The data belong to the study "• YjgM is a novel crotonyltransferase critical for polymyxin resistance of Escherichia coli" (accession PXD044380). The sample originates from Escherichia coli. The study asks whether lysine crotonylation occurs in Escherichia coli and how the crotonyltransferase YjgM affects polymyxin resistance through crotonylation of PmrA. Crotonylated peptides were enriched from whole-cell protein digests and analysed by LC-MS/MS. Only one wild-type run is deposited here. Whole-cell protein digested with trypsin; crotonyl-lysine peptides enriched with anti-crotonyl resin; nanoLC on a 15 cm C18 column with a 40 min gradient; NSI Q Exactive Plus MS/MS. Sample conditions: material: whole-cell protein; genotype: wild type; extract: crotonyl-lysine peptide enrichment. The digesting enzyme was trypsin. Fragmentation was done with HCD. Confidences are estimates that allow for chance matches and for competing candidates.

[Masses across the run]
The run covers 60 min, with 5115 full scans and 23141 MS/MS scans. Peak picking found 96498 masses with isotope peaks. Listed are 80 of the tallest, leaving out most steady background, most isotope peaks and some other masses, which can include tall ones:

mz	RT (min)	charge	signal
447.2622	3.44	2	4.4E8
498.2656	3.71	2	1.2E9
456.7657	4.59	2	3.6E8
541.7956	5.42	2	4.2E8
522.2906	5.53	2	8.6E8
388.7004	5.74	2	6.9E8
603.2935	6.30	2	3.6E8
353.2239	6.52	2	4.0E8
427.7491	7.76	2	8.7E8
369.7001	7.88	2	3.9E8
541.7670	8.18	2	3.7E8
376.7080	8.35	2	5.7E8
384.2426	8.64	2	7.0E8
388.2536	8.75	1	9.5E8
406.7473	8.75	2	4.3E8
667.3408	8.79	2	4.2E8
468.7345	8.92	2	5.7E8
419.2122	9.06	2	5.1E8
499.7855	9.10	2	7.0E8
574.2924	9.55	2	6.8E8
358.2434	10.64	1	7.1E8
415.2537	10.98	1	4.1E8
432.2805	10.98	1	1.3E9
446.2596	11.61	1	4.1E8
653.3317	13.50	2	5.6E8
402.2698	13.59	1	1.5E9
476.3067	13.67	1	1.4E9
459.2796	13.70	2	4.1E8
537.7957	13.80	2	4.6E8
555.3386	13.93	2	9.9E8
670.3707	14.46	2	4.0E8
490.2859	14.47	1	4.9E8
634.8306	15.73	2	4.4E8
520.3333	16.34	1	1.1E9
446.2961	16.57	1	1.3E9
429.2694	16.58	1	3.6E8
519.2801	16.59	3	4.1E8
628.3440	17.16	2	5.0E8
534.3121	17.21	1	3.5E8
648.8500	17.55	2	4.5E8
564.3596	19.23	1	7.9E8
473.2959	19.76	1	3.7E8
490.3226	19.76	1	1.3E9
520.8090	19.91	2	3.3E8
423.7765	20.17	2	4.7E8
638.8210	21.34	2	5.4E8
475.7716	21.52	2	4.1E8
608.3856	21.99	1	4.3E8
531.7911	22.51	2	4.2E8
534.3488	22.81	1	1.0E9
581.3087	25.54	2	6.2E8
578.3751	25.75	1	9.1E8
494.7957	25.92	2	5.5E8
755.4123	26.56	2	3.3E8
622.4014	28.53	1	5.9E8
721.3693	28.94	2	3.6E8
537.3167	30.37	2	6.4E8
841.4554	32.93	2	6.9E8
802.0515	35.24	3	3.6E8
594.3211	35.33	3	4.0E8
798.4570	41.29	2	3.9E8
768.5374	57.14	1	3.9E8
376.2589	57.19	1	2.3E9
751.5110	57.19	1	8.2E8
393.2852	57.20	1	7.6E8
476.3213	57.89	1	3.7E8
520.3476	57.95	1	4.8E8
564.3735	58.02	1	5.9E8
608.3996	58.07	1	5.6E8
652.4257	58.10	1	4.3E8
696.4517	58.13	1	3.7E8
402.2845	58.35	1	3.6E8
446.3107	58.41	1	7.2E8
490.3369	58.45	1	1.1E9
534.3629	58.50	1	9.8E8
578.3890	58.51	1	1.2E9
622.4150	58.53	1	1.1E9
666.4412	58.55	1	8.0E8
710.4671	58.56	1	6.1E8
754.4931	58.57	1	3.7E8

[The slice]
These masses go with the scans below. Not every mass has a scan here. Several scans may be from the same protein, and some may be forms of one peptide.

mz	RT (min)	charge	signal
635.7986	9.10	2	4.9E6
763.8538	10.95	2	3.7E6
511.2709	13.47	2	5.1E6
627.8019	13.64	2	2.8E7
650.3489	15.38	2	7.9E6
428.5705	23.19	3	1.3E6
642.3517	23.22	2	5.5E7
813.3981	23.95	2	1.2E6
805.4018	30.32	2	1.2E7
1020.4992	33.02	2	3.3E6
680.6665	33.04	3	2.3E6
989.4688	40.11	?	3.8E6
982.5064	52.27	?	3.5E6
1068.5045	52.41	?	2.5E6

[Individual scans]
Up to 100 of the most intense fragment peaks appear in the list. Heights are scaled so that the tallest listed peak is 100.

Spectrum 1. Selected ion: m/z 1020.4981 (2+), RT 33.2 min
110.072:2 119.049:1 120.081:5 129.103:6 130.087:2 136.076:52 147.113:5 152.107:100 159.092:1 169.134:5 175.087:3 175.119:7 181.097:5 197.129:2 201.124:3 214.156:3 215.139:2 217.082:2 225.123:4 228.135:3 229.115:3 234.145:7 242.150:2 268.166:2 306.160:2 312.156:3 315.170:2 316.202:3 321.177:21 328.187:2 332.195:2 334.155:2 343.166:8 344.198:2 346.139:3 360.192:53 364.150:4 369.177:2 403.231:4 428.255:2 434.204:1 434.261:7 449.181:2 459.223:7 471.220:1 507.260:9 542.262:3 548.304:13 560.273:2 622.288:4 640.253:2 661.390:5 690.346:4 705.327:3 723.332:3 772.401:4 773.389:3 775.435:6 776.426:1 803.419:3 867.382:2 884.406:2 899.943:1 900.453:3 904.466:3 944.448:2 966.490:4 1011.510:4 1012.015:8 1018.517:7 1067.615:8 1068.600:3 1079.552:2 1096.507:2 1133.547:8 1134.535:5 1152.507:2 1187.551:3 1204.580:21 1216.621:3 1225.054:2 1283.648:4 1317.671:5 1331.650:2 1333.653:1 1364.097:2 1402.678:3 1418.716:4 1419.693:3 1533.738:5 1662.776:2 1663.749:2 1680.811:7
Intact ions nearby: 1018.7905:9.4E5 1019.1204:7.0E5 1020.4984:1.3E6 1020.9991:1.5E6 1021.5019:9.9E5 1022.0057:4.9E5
Interpretation: YK[Crotonyl]FDTIADNENLNISSK
ID confidence: very strong
Also possible: none
Protein: Membrane protein insertase YidC (yidC, P65625)
Ion assignments:
| m/z | ion |
|---|---|
| 120.081 | immonium F |
| 129.103 | y1-18 |
| 130.087 | y1-17 |
| 136.076 | immonium Y |
| 147.113 | y1 |
| 197.129 | internal TI-18 |
| 201.124 | internal IS |
| 215.139 | internal TI |
| 217.082 | internal DT |
| 228.135 | internal NL |
| 234.145 | y2 |
| 316.202 | internal K[Crotonyl]F-28 |
| 321.177 | y3 |
| 332.195 | a2 |
| 343.166 | b2-17 |
| 344.198 | internal K[Crotonyl]F |
| 346.139 | internal FDT-18 |
| 360.192 | b2 |
| 364.150 | internal FDT |
| 434.261 | y4 |
| 459.223 | internal K[Crotonyl]FD |
| 471.220 | internal NENL |
| 507.260 | b3 |
| 548.304 | y5 |
| 560.273 | internal K[Crotonyl]FDT |
| 622.288 | b4 |
| 661.390 | y6 |
| 705.327 | b5-18 |
| 723.332 | b5 |
| 775.435 | y7 |
| 904.466 | y8 |
| 1018.517 | y9 |
| 1133.547 | y10 |
| 1187.551 | y11-17 |
| 1204.580 | y11 |
| 1317.671 | y12 |
| 1418.716 | y13 |
| 1533.738 | y14 |
| 1680.811 | y15 |

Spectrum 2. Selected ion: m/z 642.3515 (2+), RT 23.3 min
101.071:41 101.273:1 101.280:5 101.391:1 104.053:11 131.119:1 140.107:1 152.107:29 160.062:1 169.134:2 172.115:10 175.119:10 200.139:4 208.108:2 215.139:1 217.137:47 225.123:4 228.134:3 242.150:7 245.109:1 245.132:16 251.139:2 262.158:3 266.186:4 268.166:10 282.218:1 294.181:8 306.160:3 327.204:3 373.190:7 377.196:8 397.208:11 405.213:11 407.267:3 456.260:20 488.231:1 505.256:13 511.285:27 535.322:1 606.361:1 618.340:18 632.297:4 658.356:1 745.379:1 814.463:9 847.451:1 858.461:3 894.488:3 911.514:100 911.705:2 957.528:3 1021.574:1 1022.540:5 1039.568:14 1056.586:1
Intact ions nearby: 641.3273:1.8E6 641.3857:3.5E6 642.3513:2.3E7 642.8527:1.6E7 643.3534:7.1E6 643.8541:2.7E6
Interpretation: MLQPK[Crotonyl]IQAMR
ID confidence: very strong
Also possible: none
Protein: Membrane protein insertase YidC (yidC, P65625)
Ion assignments:
| m/z | ion |
|---|---|
| 101.071 | immonium Q |
| 104.053 | immonium M |
| 175.119 | y1 |
| 217.137 | a2 |
| 242.150 | internal LQ |
| 245.132 | b2 |
| 266.186 | internal PK[Crotonyl]-28 |
| 294.181 | internal PK[Crotonyl] |
| 306.160 | y2 |
| 373.190 | b3 |
| 377.196 | y3 |
| 407.267 | internal PK[Crotonyl]I |
| 456.260 | y7^2+ |
| 488.231 | y4-17 |
| 505.256 | y4 |
| 535.322 | internal LQPK[Crotonyl] |
| 606.361 | internal PK[Crotonyl]IQA |
| 618.340 | y5 |
| 814.463 | y6 |
| 894.488 | y7-17 |
| 911.514 | y7 |
| 1022.540 | y8-17 |
| 1039.568 | y8 |

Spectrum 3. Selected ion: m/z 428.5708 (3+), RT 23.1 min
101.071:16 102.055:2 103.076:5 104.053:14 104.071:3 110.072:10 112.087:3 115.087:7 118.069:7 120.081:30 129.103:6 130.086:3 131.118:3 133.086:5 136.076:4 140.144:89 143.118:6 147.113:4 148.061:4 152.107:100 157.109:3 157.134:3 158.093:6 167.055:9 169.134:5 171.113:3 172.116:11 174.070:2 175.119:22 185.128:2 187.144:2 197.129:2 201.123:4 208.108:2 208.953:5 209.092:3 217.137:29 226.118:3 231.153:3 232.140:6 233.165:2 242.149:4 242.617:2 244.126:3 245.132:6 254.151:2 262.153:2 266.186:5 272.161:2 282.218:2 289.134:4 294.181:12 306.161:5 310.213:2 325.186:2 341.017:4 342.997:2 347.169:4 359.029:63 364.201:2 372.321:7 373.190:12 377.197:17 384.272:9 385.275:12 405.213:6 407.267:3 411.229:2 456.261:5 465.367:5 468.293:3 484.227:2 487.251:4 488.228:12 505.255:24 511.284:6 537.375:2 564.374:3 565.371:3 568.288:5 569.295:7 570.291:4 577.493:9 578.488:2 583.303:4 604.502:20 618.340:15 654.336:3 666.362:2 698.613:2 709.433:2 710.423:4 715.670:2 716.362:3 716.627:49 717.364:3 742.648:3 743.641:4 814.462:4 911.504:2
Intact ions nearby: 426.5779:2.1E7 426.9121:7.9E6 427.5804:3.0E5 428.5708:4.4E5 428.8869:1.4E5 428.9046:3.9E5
The same neutral mass as scan 2, at another charge and at about the same time. Recurring here: that scan's b3, y1, y2, y3, y4, y5, y6 and y7^2+.
Interpretation: MLQPK[Crotonyl]IQAMR
ID confidence: very strong
Also possible: none
Protein: Membrane protein insertase YidC (yidC, P65625)
Ion assignments:
| m/z | ion |
|---|---|
| 101.071 | immonium Q |
| 104.053 | immonium M |
| 112.087 | immonium R-17 |
| 157.109 | y1-18 |
| 158.093 | y1-17 |
| 175.119 | y1 |
| 217.137 | a2 |
| 245.132 | b2 |
| 289.134 | y2-17 |
| 306.161 | y2 |
| 373.190 | b3 |
| 377.197 | y3 |
| 407.267 | internal PK[Crotonyl]I |
| 456.261 | y7^2+ |
| 488.228 | y4-17 |
| 505.255 | y4 |
| 618.340 | y5 |
| 666.362 | b5 |
| 814.462 | y6 |

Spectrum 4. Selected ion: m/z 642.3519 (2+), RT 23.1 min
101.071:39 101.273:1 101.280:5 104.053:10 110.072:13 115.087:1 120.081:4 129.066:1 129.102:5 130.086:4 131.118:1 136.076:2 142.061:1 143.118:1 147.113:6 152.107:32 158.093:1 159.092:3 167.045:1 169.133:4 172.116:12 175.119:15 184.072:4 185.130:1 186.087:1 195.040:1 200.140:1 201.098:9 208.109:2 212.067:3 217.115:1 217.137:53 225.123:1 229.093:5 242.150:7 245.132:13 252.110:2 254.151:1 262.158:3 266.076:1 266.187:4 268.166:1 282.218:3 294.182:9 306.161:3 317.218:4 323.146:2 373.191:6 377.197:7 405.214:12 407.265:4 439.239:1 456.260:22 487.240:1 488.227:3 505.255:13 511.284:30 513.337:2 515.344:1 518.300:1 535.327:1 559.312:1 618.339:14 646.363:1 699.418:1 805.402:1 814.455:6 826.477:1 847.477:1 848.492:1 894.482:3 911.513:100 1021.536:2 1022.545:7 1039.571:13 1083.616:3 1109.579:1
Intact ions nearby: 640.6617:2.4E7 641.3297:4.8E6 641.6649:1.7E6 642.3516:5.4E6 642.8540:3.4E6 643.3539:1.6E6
Same precursor as scan 2 and at about the same time. Recurring here: scan 2's y2, y3, y4, y5, y6, y7, y7^2+ and y8.
Interpretation: MLQPK[Crotonyl]IQAMR
ID confidence: very strong
Also possible: none
Protein: Membrane protein insertase YidC (yidC, P65625)
Ion assignments:
| m/z | ion |
|---|---|
| 101.071 | immonium Q |
| 104.053 | immonium M |
| 158.093 | y1-17 |
| 175.119 | y1 |
| 217.137 | a2 |
| 242.150 | internal LQ |
| 245.132 | b2 |
| 266.187 | internal PK[Crotonyl]-28 |
| 294.182 | internal PK[Crotonyl] |
| 306.161 | y2 |
| 373.191 | b3 |
| 377.197 | y3 |
| 407.265 | internal PK[Crotonyl]I |
| 456.260 | y7^2+ |
| 488.227 | y4-17 |
| 505.255 | y4 |
| 535.327 | internal LQPK[Crotonyl] |
| 618.339 | y5 |
| 814.455 | y6 |
| 894.482 | y7-17 |
| 911.513 | y7 |
| 1022.545 | y8-17 |
| 1039.571 | y8 |
| 1109.579 | b9 |

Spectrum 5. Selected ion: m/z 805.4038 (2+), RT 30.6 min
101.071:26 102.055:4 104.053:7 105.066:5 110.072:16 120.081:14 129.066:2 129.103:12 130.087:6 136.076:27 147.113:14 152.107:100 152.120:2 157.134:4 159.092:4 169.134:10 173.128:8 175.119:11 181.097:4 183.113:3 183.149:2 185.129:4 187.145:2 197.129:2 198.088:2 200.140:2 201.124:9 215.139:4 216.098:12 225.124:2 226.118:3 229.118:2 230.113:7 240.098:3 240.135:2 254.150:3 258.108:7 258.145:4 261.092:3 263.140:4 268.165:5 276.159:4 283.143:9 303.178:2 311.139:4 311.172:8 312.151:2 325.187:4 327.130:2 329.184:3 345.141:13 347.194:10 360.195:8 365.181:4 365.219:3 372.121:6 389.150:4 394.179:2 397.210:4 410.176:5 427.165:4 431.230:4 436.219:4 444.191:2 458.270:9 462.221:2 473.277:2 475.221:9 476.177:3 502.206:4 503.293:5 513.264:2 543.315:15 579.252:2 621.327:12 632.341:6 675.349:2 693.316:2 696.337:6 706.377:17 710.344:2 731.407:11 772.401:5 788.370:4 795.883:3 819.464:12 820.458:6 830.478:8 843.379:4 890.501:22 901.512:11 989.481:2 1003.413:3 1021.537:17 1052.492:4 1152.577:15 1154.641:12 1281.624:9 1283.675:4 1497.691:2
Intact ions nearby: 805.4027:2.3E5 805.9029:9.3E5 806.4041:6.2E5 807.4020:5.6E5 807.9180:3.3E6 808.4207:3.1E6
Interpretation: ISQEMMALYK[Crotonyl]AEK
ID confidence: very strong
Also possible: none
Protein: Membrane protein insertase YidC (yidC, P65625)
Ion assignments:
| m/z | ion |
|---|---|
| 101.071 | immonium Q |
| 102.055 | immonium E |
| 104.053 | immonium M |
| 129.103 | y1-18 |
| 130.087 | y1-17 |
| 136.076 | immonium Y |
| 147.113 | y1 |
| 173.128 | a2 |
| 183.113 | b2-18 |
| 201.124 | b2 |
| 258.145 | y2-18 |
| 276.159 | y2 |
| 311.172 | b3-18 |
| 312.151 | b3-17 |
| 327.130 | internal SQE-18 |
| 329.184 | b3 |
| 345.141 | internal SQE |
| 347.194 | y3 |
| 389.150 | internal QEM |
| 397.210 | internal K[Crotonyl]AE |
| 431.230 | internal YK[Crotonyl]A |
| 473.277 | internal LYK[Crotonyl] |
| 543.315 | y4 |
| 696.337 | y11-18^2+ |
| 706.377 | y5 |
| 819.464 | y6 |
| 890.501 | y7 |
| 1021.537 | y8 |
| 1152.577 | y9 |
| 1281.624 | y10 |

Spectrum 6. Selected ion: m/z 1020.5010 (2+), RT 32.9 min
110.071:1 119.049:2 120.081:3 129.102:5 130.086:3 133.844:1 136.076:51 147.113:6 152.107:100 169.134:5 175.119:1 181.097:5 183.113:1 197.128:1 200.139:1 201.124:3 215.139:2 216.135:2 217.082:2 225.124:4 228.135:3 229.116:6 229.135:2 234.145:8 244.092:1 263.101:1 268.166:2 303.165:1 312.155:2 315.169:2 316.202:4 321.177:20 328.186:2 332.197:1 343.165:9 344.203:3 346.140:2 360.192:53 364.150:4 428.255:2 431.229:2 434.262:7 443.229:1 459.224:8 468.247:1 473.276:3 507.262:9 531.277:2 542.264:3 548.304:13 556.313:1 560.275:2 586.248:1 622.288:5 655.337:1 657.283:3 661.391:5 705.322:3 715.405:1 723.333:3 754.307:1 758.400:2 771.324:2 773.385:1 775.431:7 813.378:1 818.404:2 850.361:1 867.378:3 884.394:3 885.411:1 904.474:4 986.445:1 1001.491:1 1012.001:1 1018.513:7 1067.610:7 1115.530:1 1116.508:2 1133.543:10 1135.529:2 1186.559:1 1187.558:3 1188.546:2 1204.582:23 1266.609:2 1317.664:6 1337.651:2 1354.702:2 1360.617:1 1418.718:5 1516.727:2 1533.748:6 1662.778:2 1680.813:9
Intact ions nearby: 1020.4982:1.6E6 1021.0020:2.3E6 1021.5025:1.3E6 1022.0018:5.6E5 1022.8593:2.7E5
Same precursor as scan 1 and at about the same time. The peaks in common include that scan's y8, y9, y10, y11, y12, y13, y14 and y15.
Interpretation: YK[Crotonyl]FDTIADNENLNISSK
ID confidence: very strong
Also possible: none
Protein: Membrane protein insertase YidC (yidC, P65625)
Ion assignments:
| m/z | ion |
|---|---|
| 120.081 | immonium F |
| 129.102 | y1-18 |
| 130.086 | y1-17 |
| 136.076 | immonium Y |
| 147.113 | y1 |
| 183.113 | internal IS-18 |
| 197.128 | internal TI-18 |
| 200.139 | internal NL-28 |
| 201.124 | internal IS |
| 215.139 | internal TI |
| 216.135 | y2-18 |
| 217.082 | internal DT |
| 228.135 | internal NL |
| 234.145 | y2 |
| 244.092 | internal NE |
| 263.101 | internal FD |
| 303.165 | y3-18 |
| 315.169 | internal NIS |
| 321.177 | y3 |
| 332.197 | a2 |
| 343.165 | b2-17 |
| 346.140 | internal FDT-18 |
| 360.192 | b2 |
| 364.150 | internal FDT |
| 434.262 | y4 |
| 459.224 | internal K[Crotonyl]FD |
| 507.262 | b3 |
| 531.277 | y5-17 |
| 548.304 | y5 |
| 560.275 | internal K[Crotonyl]FDT |
| 622.288 | b4 |
| 661.391 | y6 |
| 705.322 | b5-18 |
| 723.333 | b5 |
| 758.400 | y7-17 |
| 775.431 | y7 |
| 818.404 | b6-18 |
| 904.474 | y8 |
| 1001.491 | y9-17 |
| 1018.513 | y9 |
| 1115.530 | y10-18 |
| 1116.508 | y10-17 |
| 1133.543 | y10 |
| 1187.558 | y11-17 |
| 1204.582 | y11 |
| 1317.664 | y12 |
| 1418.718 | y13 |
| 1516.727 | y14-17 |
| 1533.748 | y14 |
| 1680.813 | y15 |

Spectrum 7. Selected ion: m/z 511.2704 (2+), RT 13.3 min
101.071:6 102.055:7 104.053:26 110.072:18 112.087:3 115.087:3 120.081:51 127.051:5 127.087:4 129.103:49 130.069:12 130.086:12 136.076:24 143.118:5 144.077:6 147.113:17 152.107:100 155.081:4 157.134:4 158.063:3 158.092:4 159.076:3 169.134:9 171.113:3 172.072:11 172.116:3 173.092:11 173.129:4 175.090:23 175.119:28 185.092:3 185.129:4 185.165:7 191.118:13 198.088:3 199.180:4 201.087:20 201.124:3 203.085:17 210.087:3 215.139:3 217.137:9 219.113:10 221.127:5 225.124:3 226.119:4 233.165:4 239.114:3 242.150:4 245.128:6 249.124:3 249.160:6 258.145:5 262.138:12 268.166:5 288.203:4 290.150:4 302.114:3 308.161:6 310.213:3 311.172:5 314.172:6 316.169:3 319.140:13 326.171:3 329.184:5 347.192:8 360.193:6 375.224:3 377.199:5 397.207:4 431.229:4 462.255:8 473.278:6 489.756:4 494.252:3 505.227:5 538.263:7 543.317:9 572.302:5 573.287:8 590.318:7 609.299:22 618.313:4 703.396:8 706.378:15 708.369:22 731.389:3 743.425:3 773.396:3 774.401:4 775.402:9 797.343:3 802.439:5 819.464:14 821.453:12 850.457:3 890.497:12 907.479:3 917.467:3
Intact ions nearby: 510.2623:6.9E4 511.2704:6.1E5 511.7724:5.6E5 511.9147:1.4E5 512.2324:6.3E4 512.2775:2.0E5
Relative to scan 5, the neutral mass is about 588.27 Da lighter. The peaks in common include that scan's y1, y3, y4, y5, y6 and y7.
Interpretation: MALYK[Crotonyl]AEK
ID confidence: strong
Also possible: none
Protein: Membrane protein insertase YidC (yidC, P65625)
Ion assignments:
| m/z | ion |
|---|---|
| 102.055 | immonium E |
| 104.053 | immonium M |
| 129.103 | y1-18 |
| 130.086 | y1-17 |
| 136.076 | immonium Y |
| 147.113 | y1 |
| 175.090 | a2 |
| 203.085 | b2 |
| 258.145 | y2-18 |
| 316.169 | b3 |
| 329.184 | y3-18 |
| 347.192 | y3 |
| 397.207 | internal K[Crotonyl]AE |
| 431.229 | internal YK[Crotonyl]A |
| 473.278 | internal LYK[Crotonyl] |
| 543.317 | y4 |
| 706.378 | y5 |
| 802.439 | y6-17 |
| 819.464 | y6 |
| 890.497 | y7 |

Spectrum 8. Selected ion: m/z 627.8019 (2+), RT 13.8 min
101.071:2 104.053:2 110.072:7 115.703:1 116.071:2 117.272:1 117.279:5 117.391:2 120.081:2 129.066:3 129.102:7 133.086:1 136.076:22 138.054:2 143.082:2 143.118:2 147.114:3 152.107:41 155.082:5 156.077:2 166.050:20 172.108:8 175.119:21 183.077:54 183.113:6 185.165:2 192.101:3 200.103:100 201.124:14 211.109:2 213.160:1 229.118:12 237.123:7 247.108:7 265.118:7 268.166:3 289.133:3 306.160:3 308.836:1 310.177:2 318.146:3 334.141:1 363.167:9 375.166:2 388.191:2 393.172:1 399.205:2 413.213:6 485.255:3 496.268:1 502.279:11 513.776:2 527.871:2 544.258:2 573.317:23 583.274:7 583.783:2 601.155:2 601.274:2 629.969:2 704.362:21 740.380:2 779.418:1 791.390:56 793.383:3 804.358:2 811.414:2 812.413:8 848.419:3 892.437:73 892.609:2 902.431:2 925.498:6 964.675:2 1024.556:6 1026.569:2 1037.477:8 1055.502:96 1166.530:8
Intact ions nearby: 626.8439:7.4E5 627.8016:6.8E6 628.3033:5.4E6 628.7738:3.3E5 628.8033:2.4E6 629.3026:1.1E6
Interpretation: AQYTSMAK[Crotonyl]MR
ID confidence: very strong
Also possible: none
Protein: Membrane protein insertase YidC (yidC, P65625)
Ion assignments:
| m/z | ion |
|---|---|
| 101.071 | immonium Q |
| 104.053 | immonium M |
| 136.076 | immonium Y |
| 172.108 | a2 |
| 175.119 | y1 |
| 183.077 | b2-17 |
| 200.103 | b2 |
| 237.123 | internal YT-28 |
| 247.108 | internal YT-18 |
| 265.118 | internal YT |
| 268.166 | internal AK[Crotonyl] |
| 289.133 | y2-17 |
| 306.160 | y2 |
| 363.167 | b3 |
| 399.205 | internal MAK[Crotonyl] |
| 485.255 | y3-17 |
| 502.279 | y3 |
| 573.317 | y4 |
| 583.274 | y9-18^2+ |
| 704.362 | y5 |
| 791.390 | y6 |
| 892.437 | y7 |
| 1055.502 | y8 |
| 1166.530 | y9-17 |

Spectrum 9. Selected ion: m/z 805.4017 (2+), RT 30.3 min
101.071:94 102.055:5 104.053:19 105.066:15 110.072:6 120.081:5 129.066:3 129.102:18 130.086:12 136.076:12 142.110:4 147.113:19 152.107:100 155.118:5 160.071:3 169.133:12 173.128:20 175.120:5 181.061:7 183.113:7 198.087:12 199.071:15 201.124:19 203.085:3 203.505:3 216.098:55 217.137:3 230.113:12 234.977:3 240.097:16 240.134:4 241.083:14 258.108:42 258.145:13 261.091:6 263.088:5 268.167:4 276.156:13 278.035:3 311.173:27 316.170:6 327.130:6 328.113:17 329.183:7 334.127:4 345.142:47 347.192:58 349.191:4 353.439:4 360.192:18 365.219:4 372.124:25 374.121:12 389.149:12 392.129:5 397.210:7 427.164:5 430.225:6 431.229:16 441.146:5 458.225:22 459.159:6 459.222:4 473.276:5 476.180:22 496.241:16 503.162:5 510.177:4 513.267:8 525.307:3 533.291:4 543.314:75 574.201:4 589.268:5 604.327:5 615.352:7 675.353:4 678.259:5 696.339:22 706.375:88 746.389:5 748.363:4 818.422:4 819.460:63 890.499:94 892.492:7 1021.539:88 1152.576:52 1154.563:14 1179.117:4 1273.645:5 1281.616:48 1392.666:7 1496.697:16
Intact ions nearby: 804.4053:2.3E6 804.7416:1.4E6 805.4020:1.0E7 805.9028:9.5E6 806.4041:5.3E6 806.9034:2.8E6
Same precursor as scan 5 and at about the same time. Shared peaks include scan 5's y3, y4, y5, y6, y7, y8, y9 and y10.
Interpretation: ISQEMMALYK[Crotonyl]AEK
ID confidence: very strong
Also possible: none
Protein: Membrane protein insertase YidC (yidC, P65625)
Ion assignments:
| m/z | ion |
|---|---|
| 101.071 | immonium Q |
| 102.055 | immonium E |
| 104.053 | immonium M |
| 129.102 | y1-18 |
| 130.086 | y1-17 |
| 136.076 | immonium Y |
| 147.113 | y1 |
| 173.128 | a2 |
| 183.113 | b2-18 |
| 198.087 | internal SQ-18 |
| 201.124 | b2 |
| 203.085 | internal MA |
| 216.098 | internal SQ |
| 230.113 | internal QE-28 |
| 240.097 | internal QE-18 |
| 258.108 | internal QE |
| 258.145 | y2-18 |
| 261.091 | internal EM |
| 263.088 | internal MM |
| 268.167 | internal K[Crotonyl]A |
| 276.156 | y2 |
| 311.173 | b3-18 |
| 316.170 | internal MAL |
| 327.130 | internal SQE-18 |
| 329.183 | b3 |
| 334.127 | internal MMA |
| 345.142 | internal SQE |
| 347.192 | y3 |
| 360.192 | internal YK[Crotonyl] |
| 374.121 | internal EMM-18 |
| 389.149 | internal QEM |
| 392.129 | internal EMM |
| 397.210 | internal K[Crotonyl]AE |
| 431.229 | internal YK[Crotonyl]A |
| 458.225 | b4 |
| 473.276 | internal LYK[Crotonyl] |
| 476.180 | internal SQEM |
| 525.307 | y4-18 |
| 543.314 | y4 |
| 589.268 | b5 |
| 696.339 | y11-18^2+ |
| 706.375 | y5 |
| 819.460 | y6 |
| 890.499 | y7 |
| 1021.539 | y8 |
| 1152.576 | y9 |
| 1281.616 | y10 |
| 1392.666 | y11-17 |
| 1496.697 | y12 |

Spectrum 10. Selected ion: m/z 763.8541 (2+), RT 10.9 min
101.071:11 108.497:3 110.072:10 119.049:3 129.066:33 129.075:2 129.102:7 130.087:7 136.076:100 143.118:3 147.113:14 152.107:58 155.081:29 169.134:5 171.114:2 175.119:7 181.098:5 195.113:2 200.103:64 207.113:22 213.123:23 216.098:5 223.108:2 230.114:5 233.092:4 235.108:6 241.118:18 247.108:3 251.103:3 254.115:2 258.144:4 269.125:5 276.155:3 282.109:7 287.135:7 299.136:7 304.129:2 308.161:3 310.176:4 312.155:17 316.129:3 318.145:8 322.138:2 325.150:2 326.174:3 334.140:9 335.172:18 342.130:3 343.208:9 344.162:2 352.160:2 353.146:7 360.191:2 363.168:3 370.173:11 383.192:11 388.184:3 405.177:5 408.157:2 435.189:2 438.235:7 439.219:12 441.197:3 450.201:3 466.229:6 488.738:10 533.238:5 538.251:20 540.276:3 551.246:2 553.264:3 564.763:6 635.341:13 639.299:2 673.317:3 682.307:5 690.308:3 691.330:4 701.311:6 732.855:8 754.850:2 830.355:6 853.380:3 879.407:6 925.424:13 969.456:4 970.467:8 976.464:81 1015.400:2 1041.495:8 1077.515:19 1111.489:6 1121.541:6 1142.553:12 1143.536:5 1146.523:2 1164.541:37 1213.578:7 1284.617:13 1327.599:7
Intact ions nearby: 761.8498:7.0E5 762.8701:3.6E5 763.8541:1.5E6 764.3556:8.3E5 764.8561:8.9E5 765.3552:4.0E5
Interpretation: GAAYSTPDEK[Crotonyl]YEK
ID confidence: very strong
Also possible: none
Protein: Membrane protein insertase YidC (yidC, P65625)
Ion assignments:
| m/z | ion |
|---|---|
| 101.071 | a2 |
| 129.066 | b2 |
| 129.102 | y1-18 |
| 130.087 | y1-17 |
| 136.076 | immonium Y |
| 147.113 | y1 |
| 200.103 | b3 |
| 207.113 | internal AY-28 |
| 223.108 | internal YS-28 |
| 233.092 | internal YS-18 |
| 235.108 | internal AY |
| 251.103 | internal YS |
| 258.144 | y2-18 |
| 276.155 | y2 |
| 304.129 | internal AYS-18 |
| 308.161 | internal EK[Crotonyl]-18 |
| 322.138 | internal AYS |
| 326.174 | internal EK[Crotonyl] |
| 335.172 | a4 |
| 342.130 | internal PDE |
| 360.191 | internal K[Crotonyl]Y |
| 363.168 | b4 |
| 439.219 | y3 |
| 441.197 | internal DEK[Crotonyl] |
| 450.201 | b5 |
| 488.738 | y7^2+ |
| 533.238 | b6-18 |
| 538.251 | internal PDEK[Crotonyl] |
| 551.246 | b6 |
| 635.341 | y4 |
| 701.311 | internal PDEK[Crotonyl]Y |
| 754.850 | precursor-18^2+ |
| 830.355 | internal PDEK[Crotonyl]YE |
| 879.407 | y6 |
| 976.464 | y7 |
| 1077.515 | y8 |
| 1146.523 | y9-18 |
| 1164.541 | y9 |
| 1327.599 | y10 |

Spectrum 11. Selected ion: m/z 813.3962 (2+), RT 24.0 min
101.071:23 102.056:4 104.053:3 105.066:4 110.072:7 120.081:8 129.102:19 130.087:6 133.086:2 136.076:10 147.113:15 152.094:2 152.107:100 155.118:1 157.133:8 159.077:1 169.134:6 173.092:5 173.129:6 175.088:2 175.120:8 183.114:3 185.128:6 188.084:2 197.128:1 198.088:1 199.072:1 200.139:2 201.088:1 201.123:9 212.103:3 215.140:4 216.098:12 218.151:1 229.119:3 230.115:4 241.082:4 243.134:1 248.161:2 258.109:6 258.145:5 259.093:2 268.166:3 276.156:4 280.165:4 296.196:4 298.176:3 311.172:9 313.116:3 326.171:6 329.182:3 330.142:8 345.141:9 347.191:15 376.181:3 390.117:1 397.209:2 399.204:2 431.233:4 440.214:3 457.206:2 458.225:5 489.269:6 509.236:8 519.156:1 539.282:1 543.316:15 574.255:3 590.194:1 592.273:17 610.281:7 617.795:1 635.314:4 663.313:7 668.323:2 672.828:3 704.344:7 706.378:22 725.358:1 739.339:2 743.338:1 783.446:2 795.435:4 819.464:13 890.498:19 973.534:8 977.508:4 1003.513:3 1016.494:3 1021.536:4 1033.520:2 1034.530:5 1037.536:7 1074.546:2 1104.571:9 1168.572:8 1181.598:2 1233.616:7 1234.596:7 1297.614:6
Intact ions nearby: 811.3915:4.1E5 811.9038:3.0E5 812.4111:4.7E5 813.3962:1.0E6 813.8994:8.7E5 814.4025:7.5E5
Relative to scan 5, the neutral mass is about 15.98 Da heavier. Shared peaks include scan 5's b3, y1, y2, y3, y4, y5, y6 and y7. Moved by the same mass: scan 5's y8 to 1037.536, y9 to 1168.572, y10 to 1297.614.
Interpretation: ISQEMM[Oxidation]ALYK[Crotonyl]AEK
ID confidence: weak
Also possible: ISQEM[Oxidation]MALYK[Crotonyl]AEK [very weak]
The peaks do not settle the modification site.
Protein: Membrane protein insertase YidC (yidC, P65625)
Ion assignments, assuming the first:
| m/z | ion |
|---|---|
| 101.071 | immonium Q |
| 102.056 | immonium E |
| 104.053 | immonium M |
| 129.102 | y1-18 |
| 130.087 | y1-17 |
| 136.076 | immonium Y |
| 147.113 | y1 |
| 173.129 | a2 |
| 183.114 | b2-18 |
| 201.123 | b2 |
| 258.145 | y2-18 |
| 276.156 | y2 |
| 311.172 | b3-18 |
| 329.182 | b3 |
| 345.141 | internal SQE |
| 347.191 | y3 |
| 397.209 | internal K[Crotonyl]AE |
| 440.214 | b4-18 |
| 458.225 | b4 |
| 543.316 | y4 |
| 704.344 | y11-18^2+ |
| 706.378 | y5 |
| 743.338 | b7-64 |
| 819.464 | y6 |
| 890.498 | y7 |
| 973.534 | y8-64 |
| 1037.536 | y8 |
| 1104.571 | y9-64 |
| 1168.572 | y9 |
| 1233.616 | y10-64 |
| 1297.614 | y10 |

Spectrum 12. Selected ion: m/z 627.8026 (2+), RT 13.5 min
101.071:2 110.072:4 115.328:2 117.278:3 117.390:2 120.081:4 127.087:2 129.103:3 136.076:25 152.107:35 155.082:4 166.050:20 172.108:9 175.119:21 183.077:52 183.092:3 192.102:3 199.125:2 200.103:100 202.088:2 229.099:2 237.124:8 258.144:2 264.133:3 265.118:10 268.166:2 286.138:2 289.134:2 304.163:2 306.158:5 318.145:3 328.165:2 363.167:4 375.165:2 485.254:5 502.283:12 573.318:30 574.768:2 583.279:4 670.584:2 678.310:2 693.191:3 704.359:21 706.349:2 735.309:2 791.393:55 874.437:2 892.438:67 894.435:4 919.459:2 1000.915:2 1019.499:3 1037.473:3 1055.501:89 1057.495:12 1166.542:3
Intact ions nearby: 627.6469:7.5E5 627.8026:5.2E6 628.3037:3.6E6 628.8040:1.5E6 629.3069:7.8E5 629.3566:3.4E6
Same precursor as scan 8 and at about the same time. Shared peaks include scan 8's y1, y2, y3, y4, y5, y6, y7 and y8.
Interpretation: AQYTSMAK[Crotonyl]MR
ID confidence: very strong
Also possible: none
Protein: Membrane protein insertase YidC (yidC, P65625)
Ion assignments:
| m/z | ion |
|---|---|
| 101.071 | immonium Q |
| 136.076 | immonium Y |
| 172.108 | a2 |
| 175.119 | y1 |
| 183.077 | b2-17 |
| 200.103 | b2 |
| 237.124 | internal YT-28 |
| 265.118 | internal YT |
| 268.166 | internal AK[Crotonyl] |
| 289.134 | y2-17 |
| 306.158 | y2 |
| 363.167 | b3 |
| 485.254 | y3-17 |
| 502.283 | y3 |
| 573.318 | y4 |
| 583.279 | y9-18^2+ |
| 704.359 | y5 |
| 735.309 | b7-18 |
| 791.393 | y6 |
| 892.438 | y7 |
| 1055.501 | y8 |
| 1166.542 | y9-17 |

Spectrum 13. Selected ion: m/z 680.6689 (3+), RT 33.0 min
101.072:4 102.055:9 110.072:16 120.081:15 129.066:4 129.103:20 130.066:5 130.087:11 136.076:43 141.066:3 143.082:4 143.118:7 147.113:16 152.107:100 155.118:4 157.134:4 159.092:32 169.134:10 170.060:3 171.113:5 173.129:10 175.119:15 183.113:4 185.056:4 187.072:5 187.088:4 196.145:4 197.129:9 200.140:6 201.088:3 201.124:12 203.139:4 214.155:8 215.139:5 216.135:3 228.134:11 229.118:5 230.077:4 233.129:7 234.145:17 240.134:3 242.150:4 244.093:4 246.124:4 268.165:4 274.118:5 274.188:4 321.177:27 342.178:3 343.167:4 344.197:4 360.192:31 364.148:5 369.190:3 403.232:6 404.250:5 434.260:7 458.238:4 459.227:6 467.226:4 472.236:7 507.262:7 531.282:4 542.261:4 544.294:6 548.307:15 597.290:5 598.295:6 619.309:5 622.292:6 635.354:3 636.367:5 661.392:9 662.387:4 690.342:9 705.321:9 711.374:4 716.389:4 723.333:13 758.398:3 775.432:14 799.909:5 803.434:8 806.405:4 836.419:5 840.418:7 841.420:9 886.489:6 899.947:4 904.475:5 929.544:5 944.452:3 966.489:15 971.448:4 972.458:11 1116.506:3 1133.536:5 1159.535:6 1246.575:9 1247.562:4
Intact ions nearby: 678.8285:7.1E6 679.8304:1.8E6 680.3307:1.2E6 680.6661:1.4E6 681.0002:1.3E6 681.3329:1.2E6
The same neutral mass as scan 6, in a different charge state and at about the same time. Shared peaks include scan 6's y2, y3, y4, y5, y6, y7, y8 and y10.
Interpretation: YK[Crotonyl]FDTIADNENLNISSK
ID confidence: very strong
Also possible: none
Protein: Membrane protein insertase YidC (yidC, P65625)
Ion assignments:
| m/z | ion |
|---|---|
| 102.055 | immonium E |
| 120.081 | immonium F |
| 129.103 | y1-18 |
| 130.087 | y1-17 |
| 136.076 | immonium Y |
| 147.113 | y1 |
| 216.135 | y2-18 |
| 234.145 | y2 |
| 321.177 | y3 |
| 342.178 | b2-18 |
| 343.167 | b2-17 |
| 360.192 | b2 |
| 364.148 | internal FDT |
| 434.260 | y4 |
| 459.227 | internal K[Crotonyl]FD |
| 507.262 | b3 |
| 531.282 | y5-17 |
| 548.307 | y5 |
| 622.292 | b4 |
| 661.392 | y6 |
| 705.321 | b5-18 |
| 723.333 | b5 |
| 758.398 | y7-17 |
| 775.432 | y7 |
| 836.419 | b6 |
| 904.475 | y8 |
| 1116.506 | y10-17 |
| 1133.536 | y10 |
| 1247.562 | b10-18 |

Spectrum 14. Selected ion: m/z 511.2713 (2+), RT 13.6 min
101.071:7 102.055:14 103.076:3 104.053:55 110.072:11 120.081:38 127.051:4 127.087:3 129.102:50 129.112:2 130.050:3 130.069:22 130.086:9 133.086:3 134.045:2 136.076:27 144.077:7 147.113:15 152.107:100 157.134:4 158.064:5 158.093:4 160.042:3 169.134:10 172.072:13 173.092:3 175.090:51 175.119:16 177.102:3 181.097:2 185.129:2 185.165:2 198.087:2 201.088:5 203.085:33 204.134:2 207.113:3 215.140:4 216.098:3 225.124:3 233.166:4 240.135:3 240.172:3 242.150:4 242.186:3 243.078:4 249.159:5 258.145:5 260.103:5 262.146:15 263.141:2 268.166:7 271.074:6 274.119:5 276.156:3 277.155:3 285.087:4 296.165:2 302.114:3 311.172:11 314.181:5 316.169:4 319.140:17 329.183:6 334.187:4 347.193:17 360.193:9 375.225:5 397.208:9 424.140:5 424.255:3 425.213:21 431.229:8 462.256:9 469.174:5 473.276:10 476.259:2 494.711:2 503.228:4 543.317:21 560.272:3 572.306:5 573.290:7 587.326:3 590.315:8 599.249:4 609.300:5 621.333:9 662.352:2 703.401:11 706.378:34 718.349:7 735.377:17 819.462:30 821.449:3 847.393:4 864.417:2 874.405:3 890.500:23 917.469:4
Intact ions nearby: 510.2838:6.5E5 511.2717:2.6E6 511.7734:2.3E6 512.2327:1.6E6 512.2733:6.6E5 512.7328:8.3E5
The same precursor as scan 7 and at about the same time. Recurring here: that scan's b2, b3, y1, y3, y4, y5, y6 and y7.
Interpretation: MALYK[Crotonyl]AEK
ID confidence: strong
Also possible: none
Protein: Membrane protein insertase YidC (yidC, P65625)
Ion assignments:
| m/z | ion |
|---|---|
| 102.055 | immonium E |
| 104.053 | immonium M |
| 129.102 | y1-18 |
| 130.086 | y1-17 |
| 136.076 | immonium Y |
| 147.113 | y1 |
| 175.090 | a2 |
| 203.085 | b2 |
| 258.145 | y2-18 |
| 276.156 | y2 |
| 316.169 | b3 |
| 329.183 | y3-18 |
| 347.193 | y3 |
| 397.208 | internal K[Crotonyl]AE |
| 431.229 | internal YK[Crotonyl]A |
| 473.276 | internal LYK[Crotonyl] |
| 543.317 | y4 |
| 560.272 | internal YK[Crotonyl]AE |
| 706.378 | y5 |
| 819.462 | y6 |
| 890.500 | y7 |

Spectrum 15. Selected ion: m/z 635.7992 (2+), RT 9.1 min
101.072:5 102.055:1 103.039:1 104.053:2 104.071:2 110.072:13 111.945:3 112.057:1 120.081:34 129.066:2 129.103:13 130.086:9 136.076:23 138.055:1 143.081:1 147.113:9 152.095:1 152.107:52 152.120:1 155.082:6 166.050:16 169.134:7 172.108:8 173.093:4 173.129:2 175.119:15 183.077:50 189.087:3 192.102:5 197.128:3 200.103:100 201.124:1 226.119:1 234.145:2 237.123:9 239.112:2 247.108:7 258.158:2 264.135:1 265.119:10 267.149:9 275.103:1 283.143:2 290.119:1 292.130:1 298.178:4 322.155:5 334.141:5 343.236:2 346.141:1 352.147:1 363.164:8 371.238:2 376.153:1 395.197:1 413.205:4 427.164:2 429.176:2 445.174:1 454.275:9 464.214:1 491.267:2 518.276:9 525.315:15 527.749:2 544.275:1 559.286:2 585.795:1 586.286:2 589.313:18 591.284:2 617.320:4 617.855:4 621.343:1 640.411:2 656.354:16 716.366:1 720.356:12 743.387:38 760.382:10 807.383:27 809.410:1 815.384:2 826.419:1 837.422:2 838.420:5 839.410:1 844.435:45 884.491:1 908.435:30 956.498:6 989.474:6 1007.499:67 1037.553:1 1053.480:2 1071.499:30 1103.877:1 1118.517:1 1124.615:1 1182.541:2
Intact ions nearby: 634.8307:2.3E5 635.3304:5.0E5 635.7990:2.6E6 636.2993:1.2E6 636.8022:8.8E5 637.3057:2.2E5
Against scan 12, the neutral mass is about 15.99 Da heavier. The peaks in common include that scan's b2, b3 and y1. Moved by the same mass: that scan's y2 to 322.155, y3 to 518.276, y4 to 589.313, y5 to 720.356, y6 to 807.383.
Interpretation: AQYTSMAK[Crotonyl]M[Oxidation]R
ID confidence: very strong
Also possible: none
Protein: Membrane protein insertase YidC (yidC, P65625)
Ion assignments:
| m/z | ion |
|---|---|
| 101.072 | immonium Q |
| 104.053 | immonium M |
| 136.076 | immonium Y |
| 172.108 | a2 |
| 175.119 | y1 |
| 183.077 | b2-17 |
| 200.103 | b2 |
| 258.158 | y2-64 |
| 290.119 | internal SMA |
| 322.155 | y2 |
| 346.141 | b3-17 |
| 363.164 | b3 |
| 454.275 | y3-64 |
| 464.214 | b4 |
| 518.276 | y3 |
| 525.315 | y4-64 |
| 589.313 | y4 |
| 656.354 | y5-64 |
| 720.356 | y5 |
| 743.387 | y6-64 |
| 807.383 | y6 |
| 844.435 | y7-64 |
| 908.435 | y7 |
| 1007.499 | y8-64 |
| 1053.480 | y8-18 |
| 1071.499 | y8 |

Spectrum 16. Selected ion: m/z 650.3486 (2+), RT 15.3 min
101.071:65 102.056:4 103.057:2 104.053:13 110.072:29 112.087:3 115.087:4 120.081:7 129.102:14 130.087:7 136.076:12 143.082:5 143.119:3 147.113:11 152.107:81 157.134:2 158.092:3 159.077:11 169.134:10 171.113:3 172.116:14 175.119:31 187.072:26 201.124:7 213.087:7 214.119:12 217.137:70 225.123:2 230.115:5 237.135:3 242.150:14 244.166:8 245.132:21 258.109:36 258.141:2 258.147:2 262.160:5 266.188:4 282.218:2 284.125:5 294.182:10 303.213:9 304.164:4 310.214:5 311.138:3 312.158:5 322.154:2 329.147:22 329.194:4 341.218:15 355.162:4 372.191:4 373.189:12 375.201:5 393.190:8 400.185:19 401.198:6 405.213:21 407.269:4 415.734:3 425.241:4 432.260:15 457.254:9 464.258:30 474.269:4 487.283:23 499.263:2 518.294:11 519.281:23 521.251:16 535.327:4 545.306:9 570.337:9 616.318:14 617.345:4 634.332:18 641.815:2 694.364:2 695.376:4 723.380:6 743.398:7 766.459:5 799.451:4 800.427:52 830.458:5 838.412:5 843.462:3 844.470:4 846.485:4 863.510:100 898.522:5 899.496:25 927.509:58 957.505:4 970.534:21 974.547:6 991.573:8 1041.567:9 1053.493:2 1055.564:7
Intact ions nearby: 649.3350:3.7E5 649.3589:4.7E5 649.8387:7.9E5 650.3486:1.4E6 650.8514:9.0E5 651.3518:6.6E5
Compared with scan 3, this peptide measures about 15.99 Da heavier. The peaks in common include scan 3's b2, b3 and y1. Shifted by that mass: scan 3's y2 to 322.154, y3 to 393.190, y4 to 521.251, y5 to 634.332, y6 to 830.458.
Interpretation: MLQPK[Crotonyl]IQAM[Oxidation]R
ID confidence: very strong
Also possible: none
Protein: Membrane protein insertase YidC (yidC, P65625)
Ion assignments:
| m/z | ion |
|---|---|
| 101.071 | immonium Q |
| 104.053 | immonium M |
| 112.087 | immonium R-17 |
| 158.092 | y1-17 |
| 175.119 | y1 |
| 217.137 | a2 |
| 245.132 | b2 |
| 322.154 | y2 |
| 329.194 | y3-64 |
| 373.189 | b3 |
| 393.190 | y3 |
| 415.734 | y6^2+ |
| 432.260 | y7-64^2+ |
| 457.254 | y4-64 |
| 464.258 | y7^2+ |
| 521.251 | y4 |
| 535.327 | internal LQPK[Crotonyl] |
| 570.337 | y5-64 |
| 634.332 | y5 |
| 766.459 | y6-64 |
| 830.458 | y6 |
| 863.510 | y7-64 |
| 927.509 | y7 |
| 991.573 | y8-64 |
| 1055.564 | y8 |

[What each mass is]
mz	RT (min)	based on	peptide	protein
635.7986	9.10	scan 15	AQYTSMAK[Crotonyl]M[Oxidation]R	yidC
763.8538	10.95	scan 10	GAAYSTPDEK[Crotonyl]YEK	yidC
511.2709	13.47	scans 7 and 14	MALYK[Crotonyl]AEK	yidC
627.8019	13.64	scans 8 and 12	AQYTSMAK[Crotonyl]MR	yidC
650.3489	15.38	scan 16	MLQPK[Crotonyl]IQAM[Oxidation]R	yidC
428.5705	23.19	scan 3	MLQPK[Crotonyl]IQAMR	yidC
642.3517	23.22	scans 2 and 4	MLQPK[Crotonyl]IQAMR	yidC
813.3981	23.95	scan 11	ISQEMM[Oxidation]ALYK[Crotonyl]AEK (site uncertain)	yidC
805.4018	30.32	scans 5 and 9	ISQEMMALYK[Crotonyl]AEK	yidC
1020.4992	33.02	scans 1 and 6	YK[Crotonyl]FDTIADNENLNISSK	yidC
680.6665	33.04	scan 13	YK[Crotonyl]FDTIADNENLNISSK	yidC
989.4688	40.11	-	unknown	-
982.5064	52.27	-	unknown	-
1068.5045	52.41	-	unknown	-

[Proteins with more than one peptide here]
- Scans 1, 2, 3, 4, 5, 6, 7, 8, 9, 10, 11, 12, 13, 14, 15 and 16: 6 peptides of Membrane protein insertase YidC (yidC, P65625). These scans cover residues 220-249, 375-394 and 404-416 of its 548 residues.